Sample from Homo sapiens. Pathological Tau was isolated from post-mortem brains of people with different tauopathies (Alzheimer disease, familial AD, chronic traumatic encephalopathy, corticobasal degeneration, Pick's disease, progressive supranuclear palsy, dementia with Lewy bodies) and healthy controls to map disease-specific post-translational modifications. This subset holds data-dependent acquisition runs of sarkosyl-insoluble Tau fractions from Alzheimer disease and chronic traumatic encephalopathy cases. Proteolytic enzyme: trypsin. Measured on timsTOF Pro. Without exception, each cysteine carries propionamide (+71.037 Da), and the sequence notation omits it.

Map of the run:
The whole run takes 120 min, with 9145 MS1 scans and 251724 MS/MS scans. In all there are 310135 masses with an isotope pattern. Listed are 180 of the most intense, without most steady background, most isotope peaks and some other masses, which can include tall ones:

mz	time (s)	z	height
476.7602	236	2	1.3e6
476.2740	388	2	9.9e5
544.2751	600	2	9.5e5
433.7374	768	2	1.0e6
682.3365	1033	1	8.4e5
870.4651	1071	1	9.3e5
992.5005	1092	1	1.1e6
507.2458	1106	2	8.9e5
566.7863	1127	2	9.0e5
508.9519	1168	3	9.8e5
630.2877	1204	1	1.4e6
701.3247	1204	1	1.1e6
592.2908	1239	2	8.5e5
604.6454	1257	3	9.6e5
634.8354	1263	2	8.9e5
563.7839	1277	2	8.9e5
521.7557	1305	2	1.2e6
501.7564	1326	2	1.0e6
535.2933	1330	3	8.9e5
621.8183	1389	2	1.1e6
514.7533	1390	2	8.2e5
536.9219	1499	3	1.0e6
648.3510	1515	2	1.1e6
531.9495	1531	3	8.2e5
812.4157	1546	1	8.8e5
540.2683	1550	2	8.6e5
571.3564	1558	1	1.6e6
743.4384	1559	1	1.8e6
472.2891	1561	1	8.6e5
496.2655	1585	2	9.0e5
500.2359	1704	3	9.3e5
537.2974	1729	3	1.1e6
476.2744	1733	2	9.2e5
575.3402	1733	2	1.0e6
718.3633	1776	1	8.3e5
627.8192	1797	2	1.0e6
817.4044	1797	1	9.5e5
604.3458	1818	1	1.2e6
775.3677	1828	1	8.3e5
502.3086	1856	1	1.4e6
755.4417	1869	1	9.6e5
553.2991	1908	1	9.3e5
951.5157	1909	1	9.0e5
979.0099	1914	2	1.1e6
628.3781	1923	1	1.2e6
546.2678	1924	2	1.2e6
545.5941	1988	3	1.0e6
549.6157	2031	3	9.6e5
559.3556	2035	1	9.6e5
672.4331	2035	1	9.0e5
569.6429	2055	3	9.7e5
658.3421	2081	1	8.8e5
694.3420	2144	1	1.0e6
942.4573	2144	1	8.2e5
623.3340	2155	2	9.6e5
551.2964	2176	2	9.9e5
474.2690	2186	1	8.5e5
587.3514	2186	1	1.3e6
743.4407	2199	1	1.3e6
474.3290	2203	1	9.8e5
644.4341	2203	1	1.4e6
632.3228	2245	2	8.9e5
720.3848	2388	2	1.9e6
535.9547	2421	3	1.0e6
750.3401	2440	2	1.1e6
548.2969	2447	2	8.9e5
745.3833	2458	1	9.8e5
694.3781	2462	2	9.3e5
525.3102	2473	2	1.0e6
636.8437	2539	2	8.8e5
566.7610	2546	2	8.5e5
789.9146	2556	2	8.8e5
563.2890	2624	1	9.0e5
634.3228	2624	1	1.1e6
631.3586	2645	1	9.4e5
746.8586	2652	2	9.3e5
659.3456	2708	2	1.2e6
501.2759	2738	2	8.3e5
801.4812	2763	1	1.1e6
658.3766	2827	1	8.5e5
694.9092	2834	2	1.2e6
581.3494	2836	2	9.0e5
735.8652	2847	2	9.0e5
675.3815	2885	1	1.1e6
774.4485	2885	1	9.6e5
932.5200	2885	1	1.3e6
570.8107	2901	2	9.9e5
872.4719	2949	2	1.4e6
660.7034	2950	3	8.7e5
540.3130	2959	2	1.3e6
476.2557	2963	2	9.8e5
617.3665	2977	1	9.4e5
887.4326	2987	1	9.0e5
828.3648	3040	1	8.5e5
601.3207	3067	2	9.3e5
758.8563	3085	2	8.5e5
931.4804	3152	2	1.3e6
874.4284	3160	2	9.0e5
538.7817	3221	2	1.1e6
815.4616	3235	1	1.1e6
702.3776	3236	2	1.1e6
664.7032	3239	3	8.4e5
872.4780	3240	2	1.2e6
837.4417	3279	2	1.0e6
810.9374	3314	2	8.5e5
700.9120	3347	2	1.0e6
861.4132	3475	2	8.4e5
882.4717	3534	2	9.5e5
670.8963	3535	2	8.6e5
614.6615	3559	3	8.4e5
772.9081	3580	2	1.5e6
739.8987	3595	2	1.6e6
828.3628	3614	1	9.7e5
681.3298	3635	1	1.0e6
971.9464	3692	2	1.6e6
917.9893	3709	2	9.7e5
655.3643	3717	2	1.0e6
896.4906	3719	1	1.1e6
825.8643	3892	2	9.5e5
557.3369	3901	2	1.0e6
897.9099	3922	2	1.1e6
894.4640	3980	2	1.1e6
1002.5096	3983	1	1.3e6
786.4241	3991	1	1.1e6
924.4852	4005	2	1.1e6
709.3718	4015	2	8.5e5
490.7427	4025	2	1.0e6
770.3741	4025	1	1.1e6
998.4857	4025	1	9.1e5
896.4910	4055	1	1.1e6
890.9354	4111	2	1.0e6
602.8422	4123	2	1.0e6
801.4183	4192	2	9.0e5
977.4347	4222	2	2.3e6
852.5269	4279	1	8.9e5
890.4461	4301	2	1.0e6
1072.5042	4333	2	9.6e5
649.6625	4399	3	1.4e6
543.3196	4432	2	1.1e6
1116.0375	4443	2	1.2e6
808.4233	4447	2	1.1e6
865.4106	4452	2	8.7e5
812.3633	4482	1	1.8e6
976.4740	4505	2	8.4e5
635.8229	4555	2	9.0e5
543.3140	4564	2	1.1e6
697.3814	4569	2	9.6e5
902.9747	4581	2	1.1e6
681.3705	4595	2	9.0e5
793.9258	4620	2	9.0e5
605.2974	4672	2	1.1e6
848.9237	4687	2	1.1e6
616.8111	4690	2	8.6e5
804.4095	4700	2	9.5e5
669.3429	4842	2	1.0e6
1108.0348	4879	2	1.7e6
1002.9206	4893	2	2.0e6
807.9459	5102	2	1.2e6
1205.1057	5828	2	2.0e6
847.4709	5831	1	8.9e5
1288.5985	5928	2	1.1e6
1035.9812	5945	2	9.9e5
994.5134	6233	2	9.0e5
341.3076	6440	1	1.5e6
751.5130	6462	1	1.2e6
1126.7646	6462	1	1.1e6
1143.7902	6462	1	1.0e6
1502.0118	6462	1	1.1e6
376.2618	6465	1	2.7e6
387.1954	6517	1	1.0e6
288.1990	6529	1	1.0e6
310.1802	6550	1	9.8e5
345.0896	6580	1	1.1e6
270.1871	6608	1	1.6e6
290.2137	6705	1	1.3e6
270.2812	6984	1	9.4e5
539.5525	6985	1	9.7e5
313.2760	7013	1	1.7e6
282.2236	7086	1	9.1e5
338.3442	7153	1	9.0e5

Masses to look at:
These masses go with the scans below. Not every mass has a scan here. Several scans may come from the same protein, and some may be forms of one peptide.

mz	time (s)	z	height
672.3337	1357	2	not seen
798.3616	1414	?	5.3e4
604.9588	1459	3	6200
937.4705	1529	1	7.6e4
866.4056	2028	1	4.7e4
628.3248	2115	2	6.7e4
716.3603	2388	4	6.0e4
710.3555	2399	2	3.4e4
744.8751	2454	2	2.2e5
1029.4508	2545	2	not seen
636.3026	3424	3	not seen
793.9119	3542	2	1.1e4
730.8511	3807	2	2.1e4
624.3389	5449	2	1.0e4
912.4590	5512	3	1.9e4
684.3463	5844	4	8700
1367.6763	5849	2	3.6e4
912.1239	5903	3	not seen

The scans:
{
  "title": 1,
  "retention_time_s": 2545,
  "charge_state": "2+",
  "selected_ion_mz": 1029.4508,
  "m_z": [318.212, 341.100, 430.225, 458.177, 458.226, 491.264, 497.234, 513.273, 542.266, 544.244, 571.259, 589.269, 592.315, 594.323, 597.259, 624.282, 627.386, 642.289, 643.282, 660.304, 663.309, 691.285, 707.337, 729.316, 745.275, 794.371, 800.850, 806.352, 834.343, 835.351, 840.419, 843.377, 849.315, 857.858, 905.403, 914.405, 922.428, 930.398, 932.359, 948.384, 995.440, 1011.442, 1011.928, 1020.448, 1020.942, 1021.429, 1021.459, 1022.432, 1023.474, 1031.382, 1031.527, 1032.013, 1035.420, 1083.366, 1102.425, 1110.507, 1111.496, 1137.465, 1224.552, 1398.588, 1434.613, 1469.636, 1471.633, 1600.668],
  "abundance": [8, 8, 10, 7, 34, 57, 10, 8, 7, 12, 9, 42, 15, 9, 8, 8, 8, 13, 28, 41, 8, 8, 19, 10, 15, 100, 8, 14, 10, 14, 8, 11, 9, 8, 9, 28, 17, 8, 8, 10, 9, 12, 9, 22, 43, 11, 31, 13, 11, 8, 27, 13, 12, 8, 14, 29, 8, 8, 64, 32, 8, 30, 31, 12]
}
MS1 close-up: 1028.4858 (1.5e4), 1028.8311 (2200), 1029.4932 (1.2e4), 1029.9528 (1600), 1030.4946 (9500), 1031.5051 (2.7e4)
Suggested sequence: TELNMACNSTQSDTCLGK [very strong]
Protein: Voltage-gated potassium channel KCNC2 (KCNC2, Q96PR1)
Assignments: 458.226 is b(4)+; 491.264 is y(4)+; 571.259 is b(5)-H2O+; 589.269 is b(5)+; 592.315 is y(5)+; 642.289 is b(6)-H2O+; 643.282 is b(6)-NH3+; 660.304 is b(6)+; 691.285 is y(12)-NH3++; 707.337 is y(6)+; 794.371 is y(7)+; 800.850 is y(14)++; 806.352 is a(7)+; 834.343 is b(7)+; 857.858 is y(15)++; 905.403 is y(8)-NH3+; 914.405 is y(16)++; 922.428 is y(8)+; 948.384 is b(8)+; 1020.448 is prec-H2O++; 1020.942 is prec-NH3++; 1023.474 is y(9)+; 1035.420 is b(9)+; 1110.507 is y(10)+; 1224.552 is y(11)+; 1398.588 is y(12)+; 1469.636 is y(13)+; 1600.668 is y(14)+

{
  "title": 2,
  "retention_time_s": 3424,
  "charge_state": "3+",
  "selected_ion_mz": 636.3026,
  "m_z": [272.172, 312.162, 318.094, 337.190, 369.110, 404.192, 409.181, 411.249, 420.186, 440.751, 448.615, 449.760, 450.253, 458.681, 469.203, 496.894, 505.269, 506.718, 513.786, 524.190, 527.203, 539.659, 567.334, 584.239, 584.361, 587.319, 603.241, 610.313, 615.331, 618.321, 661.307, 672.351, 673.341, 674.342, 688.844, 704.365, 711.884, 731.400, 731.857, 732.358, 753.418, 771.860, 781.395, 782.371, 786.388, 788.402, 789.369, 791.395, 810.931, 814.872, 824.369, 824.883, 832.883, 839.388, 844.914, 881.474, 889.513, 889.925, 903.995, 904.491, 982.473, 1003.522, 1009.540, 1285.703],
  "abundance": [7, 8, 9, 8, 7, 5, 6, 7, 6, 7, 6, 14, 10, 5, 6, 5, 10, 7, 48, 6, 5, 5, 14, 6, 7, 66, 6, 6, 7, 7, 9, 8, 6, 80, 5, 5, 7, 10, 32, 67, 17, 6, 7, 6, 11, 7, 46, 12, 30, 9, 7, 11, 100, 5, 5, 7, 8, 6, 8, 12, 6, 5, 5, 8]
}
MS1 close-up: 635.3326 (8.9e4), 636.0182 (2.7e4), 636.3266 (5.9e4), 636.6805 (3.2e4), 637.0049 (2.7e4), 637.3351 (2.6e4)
Suggested sequence: ELSDDCFQQWGVRPR [very strong]
Protein: Lysosomal Pro-X carboxypeptidase (PRCP, P42785)
Assignments: 272.172 is y(2)+; 318.094 is internal SDD; 404.192 is internal FQQ; 411.249 is y(3)-NH3+; 449.760 is y(7)++; 505.269 is y(8)-NH3++; 513.786 is y(8)++; 567.334 is y(5)-NH3+; 584.361 is y(5)+; 587.319 is y(9)++; 674.342 is y(10)++; 731.857 is y(11)++; 753.418 is y(6)-NH3+; 789.369 is y(12)++; 824.369 is y(13)-NH3++; 832.883 is y(13)++; 881.474 is y(7)-NH3+; 1009.540 is y(8)-NH3+

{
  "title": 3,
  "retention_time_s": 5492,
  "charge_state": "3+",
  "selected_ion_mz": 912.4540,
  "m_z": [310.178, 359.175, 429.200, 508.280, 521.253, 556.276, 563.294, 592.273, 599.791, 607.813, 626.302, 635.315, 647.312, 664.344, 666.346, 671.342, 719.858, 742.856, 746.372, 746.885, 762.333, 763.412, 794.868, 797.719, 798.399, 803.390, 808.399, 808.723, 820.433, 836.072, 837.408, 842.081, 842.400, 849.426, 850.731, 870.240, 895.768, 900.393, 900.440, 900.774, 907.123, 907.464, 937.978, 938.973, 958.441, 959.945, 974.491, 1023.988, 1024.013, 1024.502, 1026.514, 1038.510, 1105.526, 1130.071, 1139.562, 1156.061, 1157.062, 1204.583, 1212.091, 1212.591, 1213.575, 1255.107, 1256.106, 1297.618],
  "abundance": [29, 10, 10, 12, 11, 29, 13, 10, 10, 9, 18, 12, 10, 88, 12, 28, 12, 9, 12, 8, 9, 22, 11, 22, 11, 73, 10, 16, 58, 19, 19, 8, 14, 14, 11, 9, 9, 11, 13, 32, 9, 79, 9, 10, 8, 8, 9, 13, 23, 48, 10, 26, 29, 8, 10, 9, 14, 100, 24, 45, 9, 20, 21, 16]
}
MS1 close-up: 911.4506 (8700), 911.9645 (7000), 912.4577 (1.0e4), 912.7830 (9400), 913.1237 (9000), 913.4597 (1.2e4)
Suggested sequence: LP[Oxidation]TPTYGDLN[Deamidated]HLVSATMSGVTTCLR [strong]
Protein: Tubulin beta-8 chain (TUBB8, Q3ZCM7) (or a close relative)
Assignments: 310.178 is b(3)-H2O+; 508.280 is b(5)-H2O+; 563.294 is y(4)+; 647.312 is y(5)-NH3+; 664.344 is y(5)+; 671.342 is b(6)-H2O+; 719.858 is b(13)++; 746.372 is b(7)+; 746.885 is y(14)-NH3++; 763.412 is y(6)+; 803.390 is y(22)+++; 820.433 is y(7)+; 849.426 is b(16)++; 907.464 is y(8)+; 937.978 is y(17)++; 958.441 is b(18)++; 974.491 is b(9)+; 1024.013 is y(19)++; 1038.510 is y(9)+; 1105.526 is y(20)++; 1139.562 is y(10)+; 1156.061 is y(21)++; 1204.583 is y(22)++; 1255.107 is y(23)++; 1297.618 is y(12)+

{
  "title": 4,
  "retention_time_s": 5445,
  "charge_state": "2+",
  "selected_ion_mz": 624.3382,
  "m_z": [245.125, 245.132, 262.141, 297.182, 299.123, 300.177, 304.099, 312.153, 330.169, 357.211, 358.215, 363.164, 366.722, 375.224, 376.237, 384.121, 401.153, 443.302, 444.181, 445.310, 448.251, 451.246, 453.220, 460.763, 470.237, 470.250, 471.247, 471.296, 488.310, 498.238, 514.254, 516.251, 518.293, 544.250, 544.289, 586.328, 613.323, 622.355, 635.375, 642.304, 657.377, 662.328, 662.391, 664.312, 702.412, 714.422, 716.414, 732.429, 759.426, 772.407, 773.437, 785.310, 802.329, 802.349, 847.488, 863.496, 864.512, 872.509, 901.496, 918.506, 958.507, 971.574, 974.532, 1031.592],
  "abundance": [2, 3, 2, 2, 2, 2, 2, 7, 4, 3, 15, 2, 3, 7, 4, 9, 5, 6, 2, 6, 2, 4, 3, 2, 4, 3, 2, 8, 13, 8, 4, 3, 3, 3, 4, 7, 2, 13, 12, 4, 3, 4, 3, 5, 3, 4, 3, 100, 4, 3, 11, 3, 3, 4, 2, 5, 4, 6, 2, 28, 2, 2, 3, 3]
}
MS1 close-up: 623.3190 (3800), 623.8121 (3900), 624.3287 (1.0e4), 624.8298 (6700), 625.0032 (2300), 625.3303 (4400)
Suggested sequence: ESLWPFLIDK [very strong]
Protein: Methionine adenosyltransferase 2 subunit beta (MAT2B, Q9NZL9)
Assignments: 262.141 is y(2)+; 312.153 is b(3)-H2O+; 330.169 is b(3)+; 357.211 is y(3)-H2O+; 358.215 is internal PFL; 366.722 is y(6)++; 375.224 is y(3)+; 451.246 is y(7)-NH3++; 471.296 is internal PFLI; 488.310 is y(4)+; 498.238 is b(4)-H2O+; 516.251 is b(4)+; 544.289 is internal LWPF; 586.328 is internal PFLID; 635.375 is y(5)+; 714.422 is y(6)-H2O+; 732.429 is y(6)+; 901.496 is y(7)-NH3+; 918.506 is y(7)+; 1031.592 is y(8)+

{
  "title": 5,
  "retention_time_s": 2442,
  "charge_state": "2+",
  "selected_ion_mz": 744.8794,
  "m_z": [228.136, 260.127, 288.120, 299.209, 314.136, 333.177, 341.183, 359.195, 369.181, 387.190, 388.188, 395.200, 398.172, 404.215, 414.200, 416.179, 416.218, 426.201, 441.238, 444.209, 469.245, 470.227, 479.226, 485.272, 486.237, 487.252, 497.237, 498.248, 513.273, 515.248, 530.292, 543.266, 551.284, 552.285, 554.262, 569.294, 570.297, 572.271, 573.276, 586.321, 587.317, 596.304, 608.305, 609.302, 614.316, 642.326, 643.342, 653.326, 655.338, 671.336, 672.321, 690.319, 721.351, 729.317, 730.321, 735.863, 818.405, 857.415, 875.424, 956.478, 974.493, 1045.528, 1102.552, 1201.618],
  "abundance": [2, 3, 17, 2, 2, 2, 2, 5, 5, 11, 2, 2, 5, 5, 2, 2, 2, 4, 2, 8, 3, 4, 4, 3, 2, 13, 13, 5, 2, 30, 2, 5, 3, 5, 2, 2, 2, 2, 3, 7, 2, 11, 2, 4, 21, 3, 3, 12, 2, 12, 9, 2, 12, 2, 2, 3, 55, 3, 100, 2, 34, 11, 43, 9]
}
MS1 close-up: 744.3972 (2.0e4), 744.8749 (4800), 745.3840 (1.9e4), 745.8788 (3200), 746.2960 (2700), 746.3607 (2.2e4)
Suggested sequence: QEEKVWRQEEK [strong]
Protein: Golgin subfamily A member 6-like protein 1 (GOLGA6L1, Q8N7Z2) (or a close relative)
Assignments: 387.190 is y(3)-H2O+; 470.227 is b(7)-NH3++; 497.237 is b(4)-H2O+; 515.248 is b(4)+; 596.304 is b(5)-H2O+; 614.316 is b(5)+; 671.336 is y(5)-H2O+; 672.321 is y(5)-NH3+; 735.863 is prec-H2O++; 857.415 is y(6)-H2O+; 875.424 is y(6)+; 956.478 is b(7)+; 974.493 is y(7)+

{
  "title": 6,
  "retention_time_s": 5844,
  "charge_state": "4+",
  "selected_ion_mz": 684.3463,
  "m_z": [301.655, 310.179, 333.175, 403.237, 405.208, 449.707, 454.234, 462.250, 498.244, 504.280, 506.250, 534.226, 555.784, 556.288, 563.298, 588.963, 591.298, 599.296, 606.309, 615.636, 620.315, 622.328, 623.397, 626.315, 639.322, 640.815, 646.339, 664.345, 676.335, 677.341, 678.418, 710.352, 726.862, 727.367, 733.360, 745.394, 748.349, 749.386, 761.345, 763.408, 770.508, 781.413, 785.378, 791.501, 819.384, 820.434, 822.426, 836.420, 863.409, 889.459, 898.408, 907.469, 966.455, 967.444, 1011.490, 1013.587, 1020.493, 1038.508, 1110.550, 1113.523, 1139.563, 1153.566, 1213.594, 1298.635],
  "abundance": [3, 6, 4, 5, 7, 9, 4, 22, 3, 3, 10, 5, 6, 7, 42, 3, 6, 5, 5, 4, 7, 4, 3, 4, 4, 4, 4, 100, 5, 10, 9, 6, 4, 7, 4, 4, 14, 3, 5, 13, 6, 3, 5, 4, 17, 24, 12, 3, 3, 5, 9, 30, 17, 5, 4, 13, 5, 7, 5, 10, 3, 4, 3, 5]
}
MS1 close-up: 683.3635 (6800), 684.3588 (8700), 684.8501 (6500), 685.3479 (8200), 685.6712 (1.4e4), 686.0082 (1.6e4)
Suggested sequence: LP[Oxidation]TPTYGDLNHLVSATMSGVTTCLR [very weak] / LPTP[Oxidation]TYGDLNHLVSATMSGVTTCLR [very weak]
The doubt is over which residue is modified.
Protein: Tubulin beta-8 chain (TUBB8, Q3ZCM7) (or a close relative), if the peptide is right
Assignments under the best match: 310.179 is b(3)-H2O+; 454.234 is y(8)++; 462.250 is y(3)+; 563.298 is y(4)+; 646.339 is y(5)-H2O+; 664.345 is y(5)+; 763.408 is y(6)+; 820.434 is y(7)+; 889.459 is y(8)-H2O+; 907.469 is y(8)+; 1020.493 is y(9)-H2O+; 1038.508 is y(9)+; 1139.563 is y(10)+

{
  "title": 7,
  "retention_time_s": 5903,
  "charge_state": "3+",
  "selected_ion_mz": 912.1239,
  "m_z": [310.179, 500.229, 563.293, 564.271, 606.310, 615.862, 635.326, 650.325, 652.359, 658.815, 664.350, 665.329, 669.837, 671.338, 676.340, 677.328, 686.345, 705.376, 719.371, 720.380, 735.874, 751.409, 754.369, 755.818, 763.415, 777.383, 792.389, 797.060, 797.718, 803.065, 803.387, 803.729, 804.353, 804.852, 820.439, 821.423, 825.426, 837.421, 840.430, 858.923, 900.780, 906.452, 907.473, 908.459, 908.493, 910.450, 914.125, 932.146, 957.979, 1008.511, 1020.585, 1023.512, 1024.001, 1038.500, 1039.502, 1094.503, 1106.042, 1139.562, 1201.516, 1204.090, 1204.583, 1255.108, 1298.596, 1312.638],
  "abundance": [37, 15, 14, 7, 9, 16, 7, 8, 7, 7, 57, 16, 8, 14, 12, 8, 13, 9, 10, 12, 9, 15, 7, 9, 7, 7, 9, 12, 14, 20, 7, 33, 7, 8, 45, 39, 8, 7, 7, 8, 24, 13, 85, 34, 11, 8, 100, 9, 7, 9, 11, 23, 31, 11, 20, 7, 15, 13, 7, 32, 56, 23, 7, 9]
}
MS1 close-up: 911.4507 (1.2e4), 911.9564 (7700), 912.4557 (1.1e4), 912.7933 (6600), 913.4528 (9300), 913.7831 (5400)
Suggested sequence: LP[Oxidation]TPTYGDLNHLVSATMSGVTTCLR [very weak]
Protein: Tubulin beta-8 chain (TUBB8, Q3ZCM7) (or a close relative), if the peptide is right
Assignments: 310.179 is b(3)-H2O+; 563.293 is y(4)+; 664.350 is y(5)+; 669.837 is b(12)++; 671.338 is b(6)-H2O+; 719.371 is b(13)++; 754.369 is b(14)-NH3++; 763.415 is y(6)+; 803.065 is y(22)+++; 820.439 is y(7)+; 840.430 is b(16)-NH3++; 906.452 is prec-NH3+++; 907.473 is y(8)+; 957.979 is b(18)++; 1023.512 is y(19)++; 1038.500 is y(9)+; 1139.562 is y(10)+; 1204.090 is y(22)++; 1204.583 is y(22)++ isotope

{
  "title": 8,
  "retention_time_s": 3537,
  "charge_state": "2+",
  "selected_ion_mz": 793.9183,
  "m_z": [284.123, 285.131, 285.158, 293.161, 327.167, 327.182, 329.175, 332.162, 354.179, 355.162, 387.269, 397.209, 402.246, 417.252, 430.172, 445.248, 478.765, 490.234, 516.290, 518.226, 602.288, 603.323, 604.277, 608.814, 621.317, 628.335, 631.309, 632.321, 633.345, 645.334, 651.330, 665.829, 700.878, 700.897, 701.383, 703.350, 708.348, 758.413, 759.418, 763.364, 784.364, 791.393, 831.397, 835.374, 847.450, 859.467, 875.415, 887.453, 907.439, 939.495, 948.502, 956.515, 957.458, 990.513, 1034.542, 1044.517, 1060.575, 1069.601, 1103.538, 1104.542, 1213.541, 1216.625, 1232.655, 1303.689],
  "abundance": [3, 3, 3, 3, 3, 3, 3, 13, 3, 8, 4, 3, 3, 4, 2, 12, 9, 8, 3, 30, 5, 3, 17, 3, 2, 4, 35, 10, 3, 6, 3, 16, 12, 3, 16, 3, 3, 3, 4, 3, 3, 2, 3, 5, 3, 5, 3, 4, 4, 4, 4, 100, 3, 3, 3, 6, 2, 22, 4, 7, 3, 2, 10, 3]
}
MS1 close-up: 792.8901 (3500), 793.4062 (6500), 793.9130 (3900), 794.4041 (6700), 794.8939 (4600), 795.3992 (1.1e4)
Suggested sequence: ADPAYLPTQQDVLR [very strong]
Protein: Guanine nucleotide-binding protein G(q) subunit alpha (GNAQ, P50148)
Assignments: 284.123 is b(3)+; 327.167 is a(4)+; 332.162 is internal PAY; 355.162 is b(4)+; 387.269 is y(3)+; 478.765 is y(8)++; 518.226 is b(5)+; 631.309 is b(6)+; 700.878 is y(12)++; 701.383 is y(12)++ isotope; 758.413 is y(6)+; 859.467 is y(7)+; 939.495 is y(8)-NH3+; 956.515 is y(8)+; 957.458 is b(9)+; 1069.601 is y(9)+; 1232.655 is y(10)+; 1303.689 is y(11)+

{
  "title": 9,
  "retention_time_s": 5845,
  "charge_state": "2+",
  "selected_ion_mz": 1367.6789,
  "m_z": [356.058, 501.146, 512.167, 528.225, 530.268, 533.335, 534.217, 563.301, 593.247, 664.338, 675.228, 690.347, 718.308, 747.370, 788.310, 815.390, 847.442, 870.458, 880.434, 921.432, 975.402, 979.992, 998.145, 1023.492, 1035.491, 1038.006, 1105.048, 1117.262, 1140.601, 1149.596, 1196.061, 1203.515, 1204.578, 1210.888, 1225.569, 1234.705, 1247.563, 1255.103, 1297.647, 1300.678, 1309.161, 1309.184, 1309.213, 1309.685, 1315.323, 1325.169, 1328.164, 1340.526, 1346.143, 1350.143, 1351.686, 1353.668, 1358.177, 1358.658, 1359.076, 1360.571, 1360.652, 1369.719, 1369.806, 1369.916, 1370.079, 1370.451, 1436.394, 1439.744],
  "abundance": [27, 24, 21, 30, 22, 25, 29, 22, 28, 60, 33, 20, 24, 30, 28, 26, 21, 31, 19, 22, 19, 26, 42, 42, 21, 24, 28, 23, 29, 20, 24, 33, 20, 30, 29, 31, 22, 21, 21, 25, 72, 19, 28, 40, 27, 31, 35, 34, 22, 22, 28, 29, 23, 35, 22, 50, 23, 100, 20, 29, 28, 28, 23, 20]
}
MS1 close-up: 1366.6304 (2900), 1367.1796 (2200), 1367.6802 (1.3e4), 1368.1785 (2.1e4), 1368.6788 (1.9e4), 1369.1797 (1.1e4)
Suggested sequence: LP[Oxidation]TPTYGDLNHLVSATMSGVTTCLR [very weak] / LPTP[Oxidation]TYGDLNHLVSATMSGVTTCLR [very weak] / LPTPTYGDLNHLVSATM[Oxidation]SGVTTCLR [very weak]
The doubt is over which residue is modified.
Protein: Tubulin beta-8 chain (TUBB8, Q3ZCM7) (or a close relative), if the peptide is right
Assignments under the best match: 563.301 is y(4)+; 664.338 is y(5)+; 690.347 is y(13)-NH3++; 1023.492 is y(19)++; 1105.048 is y(20)++; 1225.569 is b(11)+; 1297.647 is y(12)+; 1358.658 is prec-H2O++

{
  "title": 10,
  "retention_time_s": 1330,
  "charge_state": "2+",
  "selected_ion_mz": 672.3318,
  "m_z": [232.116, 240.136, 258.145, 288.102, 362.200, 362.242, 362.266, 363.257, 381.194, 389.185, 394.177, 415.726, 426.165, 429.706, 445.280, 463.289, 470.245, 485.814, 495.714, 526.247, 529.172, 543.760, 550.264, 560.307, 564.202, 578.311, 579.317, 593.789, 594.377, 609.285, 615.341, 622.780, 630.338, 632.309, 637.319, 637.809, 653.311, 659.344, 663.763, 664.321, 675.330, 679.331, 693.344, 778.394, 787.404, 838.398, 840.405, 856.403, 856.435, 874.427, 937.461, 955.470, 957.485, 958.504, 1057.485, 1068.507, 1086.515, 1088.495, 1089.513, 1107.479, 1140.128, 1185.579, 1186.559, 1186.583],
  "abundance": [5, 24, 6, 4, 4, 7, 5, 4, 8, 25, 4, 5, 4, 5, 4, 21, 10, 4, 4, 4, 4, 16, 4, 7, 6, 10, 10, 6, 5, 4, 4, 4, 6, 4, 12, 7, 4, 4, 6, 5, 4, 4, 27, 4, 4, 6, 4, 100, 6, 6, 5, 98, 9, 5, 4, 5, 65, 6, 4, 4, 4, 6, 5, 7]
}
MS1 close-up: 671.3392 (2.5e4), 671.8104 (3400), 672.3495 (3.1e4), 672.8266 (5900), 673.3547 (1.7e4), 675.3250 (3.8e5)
Suggested sequence: ASVMVYDDTSKK [very strong]
Protein: Ena/VASP-like protein (EVL, Q9UI08)
Assignments: 240.136 is b(3)-H2O+; 258.145 is b(3)+; 362.242 is y(3)+; 389.185 is b(4)+; 394.177 is internal MVY; 445.280 is y(4)-H2O+; 463.289 is y(4)+; 470.245 is b(5)-H2O+; 543.760 is y(9)++; 560.307 is y(5)-H2O+; 578.311 is y(5)+; 675.330 is y(6)-H2O+; 693.344 is y(6)+; 838.398 is y(7)-H2O+; 856.403 is y(7)+; 937.461 is y(8)-H2O+; 955.470 is y(8)+; 1068.507 is y(9)-H2O+; 1086.515 is y(9)+; 1185.579 is y(10)+; 1186.583 is y(10)+ isotope

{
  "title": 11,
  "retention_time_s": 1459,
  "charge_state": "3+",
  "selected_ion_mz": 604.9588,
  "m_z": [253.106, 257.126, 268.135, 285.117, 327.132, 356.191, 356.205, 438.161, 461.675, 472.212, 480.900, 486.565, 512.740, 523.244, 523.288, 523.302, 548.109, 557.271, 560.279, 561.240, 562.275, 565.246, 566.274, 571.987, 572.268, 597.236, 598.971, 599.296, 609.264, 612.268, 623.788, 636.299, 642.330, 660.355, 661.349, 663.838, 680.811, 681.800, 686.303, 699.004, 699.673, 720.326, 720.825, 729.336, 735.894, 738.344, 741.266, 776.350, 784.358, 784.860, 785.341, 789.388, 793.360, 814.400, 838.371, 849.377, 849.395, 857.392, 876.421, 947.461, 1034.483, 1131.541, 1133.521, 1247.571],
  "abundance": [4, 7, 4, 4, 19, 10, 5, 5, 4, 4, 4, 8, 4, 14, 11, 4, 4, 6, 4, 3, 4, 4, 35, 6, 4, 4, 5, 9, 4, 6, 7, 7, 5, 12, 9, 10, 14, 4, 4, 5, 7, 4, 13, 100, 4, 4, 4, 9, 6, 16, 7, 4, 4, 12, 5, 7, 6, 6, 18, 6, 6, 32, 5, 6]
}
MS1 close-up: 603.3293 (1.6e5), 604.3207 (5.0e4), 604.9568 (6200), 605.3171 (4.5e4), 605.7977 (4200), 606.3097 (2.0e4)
Suggested sequence: VGAQPNDPSASEHTQFK [very strong]
Protein: Voltage-gated potassium channel KCNC2 (KCNC2, Q96PR1)
Assignments: 257.126 is internal GAQ; 327.132 is internal PND; 356.191 is b(4)+; 523.288 is y(4)+; 557.271 is y(10)-H2O++; 566.274 is y(10)++; 609.264 is internal PSASEH; 623.788 is y(11)++; 642.330 is y(5)-H2O+; 660.355 is y(5)+; 680.811 is y(12)++; 720.326 is y(13)-H2O++; 720.825 is y(13)-NH3++; 729.336 is y(13)++; 784.358 is y(14)-H2O++; 784.860 is y(14)-NH3++; 789.388 is y(6)+; 793.360 is y(14)++; 849.377 is b(9)-NH3+; 857.392 is y(16)++; 876.421 is y(7)+; 947.461 is y(8)+; 1034.483 is y(9)+; 1131.541 is y(10)+

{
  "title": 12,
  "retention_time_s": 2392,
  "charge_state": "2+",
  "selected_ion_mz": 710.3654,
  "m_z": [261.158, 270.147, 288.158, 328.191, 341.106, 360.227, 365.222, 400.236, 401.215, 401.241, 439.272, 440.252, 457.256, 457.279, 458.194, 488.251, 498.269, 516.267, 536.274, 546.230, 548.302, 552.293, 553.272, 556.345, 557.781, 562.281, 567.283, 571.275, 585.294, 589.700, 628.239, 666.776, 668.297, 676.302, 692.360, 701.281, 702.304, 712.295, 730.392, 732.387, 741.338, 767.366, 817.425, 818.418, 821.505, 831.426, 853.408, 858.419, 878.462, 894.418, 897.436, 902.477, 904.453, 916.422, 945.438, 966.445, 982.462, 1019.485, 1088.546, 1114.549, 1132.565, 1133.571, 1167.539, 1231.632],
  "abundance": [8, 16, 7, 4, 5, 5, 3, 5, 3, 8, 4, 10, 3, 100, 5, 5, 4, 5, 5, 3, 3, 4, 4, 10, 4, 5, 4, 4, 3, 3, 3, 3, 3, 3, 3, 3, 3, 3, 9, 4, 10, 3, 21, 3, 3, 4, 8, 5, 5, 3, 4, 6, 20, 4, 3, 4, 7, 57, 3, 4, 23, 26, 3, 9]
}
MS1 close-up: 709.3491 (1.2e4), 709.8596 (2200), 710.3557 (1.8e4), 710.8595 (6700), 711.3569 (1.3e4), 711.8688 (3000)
Suggested sequence: STVIDSSCVPVNK [very strong]
Protein: Proton myo-inositol cotransporter (SLC2A13, Q96QE2)
Assignments: 261.158 is y(2)+; 270.147 is b(3)-H2O+; 288.158 is b(3)+; 360.227 is y(3)+; 401.241 is b(4)+; 440.252 is y(4)-NH3+; 457.279 is y(4)+; 516.267 is b(5)+; 556.345 is y(5)+; 557.781 is y(10)-H2O++; 585.294 is b(6)-H2O+; 730.392 is y(6)+; 817.425 is y(7)+; 904.453 is y(8)+; 945.438 is b(9)-H2O+; 1019.485 is y(9)+; 1114.549 is y(10)-H2O+; 1132.565 is y(10)+; 1133.571 is y(10)+ isotope; 1231.632 is y(11)+

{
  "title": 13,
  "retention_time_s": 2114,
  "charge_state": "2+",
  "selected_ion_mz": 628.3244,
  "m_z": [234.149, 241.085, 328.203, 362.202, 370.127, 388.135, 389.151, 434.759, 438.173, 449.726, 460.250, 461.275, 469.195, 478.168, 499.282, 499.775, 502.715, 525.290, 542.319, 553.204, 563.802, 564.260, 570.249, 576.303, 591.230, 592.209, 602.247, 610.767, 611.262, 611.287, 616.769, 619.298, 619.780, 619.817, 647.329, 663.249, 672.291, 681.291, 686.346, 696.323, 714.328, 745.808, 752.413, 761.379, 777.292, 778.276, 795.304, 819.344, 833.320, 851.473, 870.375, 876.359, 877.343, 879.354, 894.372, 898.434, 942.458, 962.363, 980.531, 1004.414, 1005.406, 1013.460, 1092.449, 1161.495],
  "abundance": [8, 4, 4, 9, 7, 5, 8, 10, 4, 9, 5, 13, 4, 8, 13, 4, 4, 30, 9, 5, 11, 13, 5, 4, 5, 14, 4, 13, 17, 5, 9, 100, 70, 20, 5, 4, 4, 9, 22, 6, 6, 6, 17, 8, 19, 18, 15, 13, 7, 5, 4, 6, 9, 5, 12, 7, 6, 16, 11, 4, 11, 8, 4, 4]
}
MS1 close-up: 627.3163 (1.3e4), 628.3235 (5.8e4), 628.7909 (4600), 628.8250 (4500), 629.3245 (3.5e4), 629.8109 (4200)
Suggested sequence: EEEVNIPNRR [very strong]
Protein: Methionine adenosyltransferase 2 subunit beta (MAT2B, Q9NZL9)
Assignments: 241.085 is b(2)-H2O+; 328.203 is y(5)++; 370.127 is b(3)-H2O+; 388.135 is b(3)+; 434.759 is y(7)++; 469.195 is b(4)-H2O+; 499.282 is y(8)++; 525.290 is y(4)-NH3+; 542.319 is y(4)+; 563.802 is y(9)++; 619.817 is prec-NH3++; 696.323 is b(6)-H2O+; 714.328 is b(6)+; 752.413 is y(6)-NH3+; 980.531 is y(8)-NH3+

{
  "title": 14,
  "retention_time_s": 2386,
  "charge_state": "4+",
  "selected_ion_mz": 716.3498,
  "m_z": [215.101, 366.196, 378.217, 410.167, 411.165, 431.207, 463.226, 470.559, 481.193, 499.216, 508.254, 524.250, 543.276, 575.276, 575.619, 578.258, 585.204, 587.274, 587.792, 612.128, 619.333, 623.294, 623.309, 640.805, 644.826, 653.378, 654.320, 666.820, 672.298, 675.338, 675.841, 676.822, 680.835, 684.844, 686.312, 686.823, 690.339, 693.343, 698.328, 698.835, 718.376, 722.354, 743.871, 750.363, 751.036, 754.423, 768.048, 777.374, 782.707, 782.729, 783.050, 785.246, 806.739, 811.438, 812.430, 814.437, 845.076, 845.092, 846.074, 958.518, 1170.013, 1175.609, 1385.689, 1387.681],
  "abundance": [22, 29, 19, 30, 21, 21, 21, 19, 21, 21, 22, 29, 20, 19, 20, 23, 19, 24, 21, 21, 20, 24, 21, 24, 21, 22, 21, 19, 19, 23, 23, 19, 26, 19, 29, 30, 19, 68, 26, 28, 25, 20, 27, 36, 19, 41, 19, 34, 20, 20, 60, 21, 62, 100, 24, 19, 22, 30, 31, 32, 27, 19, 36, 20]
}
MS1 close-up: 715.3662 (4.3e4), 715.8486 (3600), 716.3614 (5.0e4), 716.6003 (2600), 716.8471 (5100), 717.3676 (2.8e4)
Suggested sequence: GSSVDAPPRPCHTTPDSQFGTEHVLR [strong]
Protein: Extended synaptotagmin-1 (ESYT1, Q9BSJ8)
Assignments: 499.216 is b(6)-H2O+; 575.619 is y(15)+++; 644.826 is y(11)++; 653.378 is y(5)+; 684.844 is y(12)-NH3++; 693.343 is y(12)++; 743.871 is y(13)++; 750.363 is y(19)+++; 754.423 is y(6)+; 782.729 is y(20)+++; 811.438 is y(7)+; 958.518 is y(8)+; 1170.013 is b(22)++; 1385.689 is y(12)+

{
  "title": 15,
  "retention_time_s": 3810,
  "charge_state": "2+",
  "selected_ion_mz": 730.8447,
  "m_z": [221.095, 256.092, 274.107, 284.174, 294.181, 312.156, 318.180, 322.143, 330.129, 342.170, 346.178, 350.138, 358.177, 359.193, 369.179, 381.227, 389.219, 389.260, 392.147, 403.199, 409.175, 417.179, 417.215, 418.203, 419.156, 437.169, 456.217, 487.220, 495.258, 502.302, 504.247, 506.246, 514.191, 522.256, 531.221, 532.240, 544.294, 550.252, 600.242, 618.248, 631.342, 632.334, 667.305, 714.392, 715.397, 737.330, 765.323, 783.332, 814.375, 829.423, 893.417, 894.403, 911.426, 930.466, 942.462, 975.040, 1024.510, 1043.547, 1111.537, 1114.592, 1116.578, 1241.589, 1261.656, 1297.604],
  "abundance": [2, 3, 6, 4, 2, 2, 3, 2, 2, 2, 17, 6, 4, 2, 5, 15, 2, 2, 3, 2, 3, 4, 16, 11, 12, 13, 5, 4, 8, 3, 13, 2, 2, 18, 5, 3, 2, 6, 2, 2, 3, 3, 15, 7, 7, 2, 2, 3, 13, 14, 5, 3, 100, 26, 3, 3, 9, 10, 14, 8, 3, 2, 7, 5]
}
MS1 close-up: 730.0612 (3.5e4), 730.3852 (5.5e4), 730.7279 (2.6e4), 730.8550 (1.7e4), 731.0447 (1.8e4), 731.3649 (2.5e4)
Suggested sequence: YGESLPFGDNSFK [very strong]
Protein: Lysosomal Pro-X carboxypeptidase (PRCP, P42785)
Assignments: 221.095 is b(2)+; 294.181 is y(2)+; 322.143 is a(3)+; 350.138 is b(3)+; 409.175 is a(4)+; 417.179 is internal PFGD; 419.156 is b(4)-H2O+; 437.169 is b(4)+; 456.217 is y(8)++; 495.258 is y(4)+; 504.247 is y(9)-NH3++; 522.256 is a(5)+; 531.221 is internal PFGDN; 532.240 is b(5)-H2O+; 550.252 is b(5)+; 667.305 is y(6)+; 814.375 is y(7)+; 893.417 is y(8)-H2O+; 894.403 is y(8)-NH3+; 911.426 is y(8)+; 1024.510 is y(9)+; 1111.537 is y(10)+; 1297.604 is y(12)+

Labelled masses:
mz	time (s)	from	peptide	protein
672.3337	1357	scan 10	ASVMVYDDTSKK	EVL
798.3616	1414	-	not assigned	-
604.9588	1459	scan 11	VGAQPNDPSASEHTQFK	KCNC2
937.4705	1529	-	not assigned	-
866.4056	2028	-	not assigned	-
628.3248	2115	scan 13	EEEVNIPNRR	MAT2B
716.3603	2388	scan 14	GSSVDAPPRPCHTTPDSQFGTEHVLR	ESYT1
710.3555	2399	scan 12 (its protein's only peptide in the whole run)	STVIDSSCVPVNK	SLC2A13 (rests on one peptide)
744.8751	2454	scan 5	QEEKVWRQEEK	GOLGA6L1 (or a close relative)
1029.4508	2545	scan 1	TELNMACNSTQSDTCLGK	KCNC2
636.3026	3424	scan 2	ELSDDCFQQWGVRPR	PRCP
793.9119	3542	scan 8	ADPAYLPTQQDVLR	GNAQ
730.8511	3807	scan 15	YGESLPFGDNSFK	PRCP
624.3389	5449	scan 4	ESLWPFLIDK	MAT2B
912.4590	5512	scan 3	LP[Oxidation]TPTYGDLN[Deamidated]HLVSATMSGVTTCLR	TUBB8 (or a close relative)
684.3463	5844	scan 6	LP[Oxidation]TPTYGDLNHLVSATMSGVTTCLR (only a guess)	TUBB8 (or a close relative), if the peptide is right
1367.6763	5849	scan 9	LP[Oxidation]TPTYGDLNHLVSATMSGVTTCLR (only a guess)	TUBB8 (or a close relative), if the peptide is right
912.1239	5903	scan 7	LP[Oxidation]TPTYGDLNHLVSATMSGVTTCLR (only a guess)	TUBB8 (or a close relative), if the peptide is right

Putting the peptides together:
- Scans 1 and 11: 2 peptides of Voltage-gated potassium channel KCNC2 (KCNC2, Q96PR1). These scans cover residues 406-422 and 511-528 of its 638 residues.
- Scans 2 and 15: 2 peptides of Lysosomal Pro-X carboxypeptidase (PRCP, P42785). These scans cover residues 125-137 and 389-403 of its 496 residues.
- Scans 4 and 13: 2 peptides of Methionine adenosyltransferase 2 subunit beta (MAT2B, Q9NZL9). These scans cover residues 21-30 and 317-326 of its 334 residues.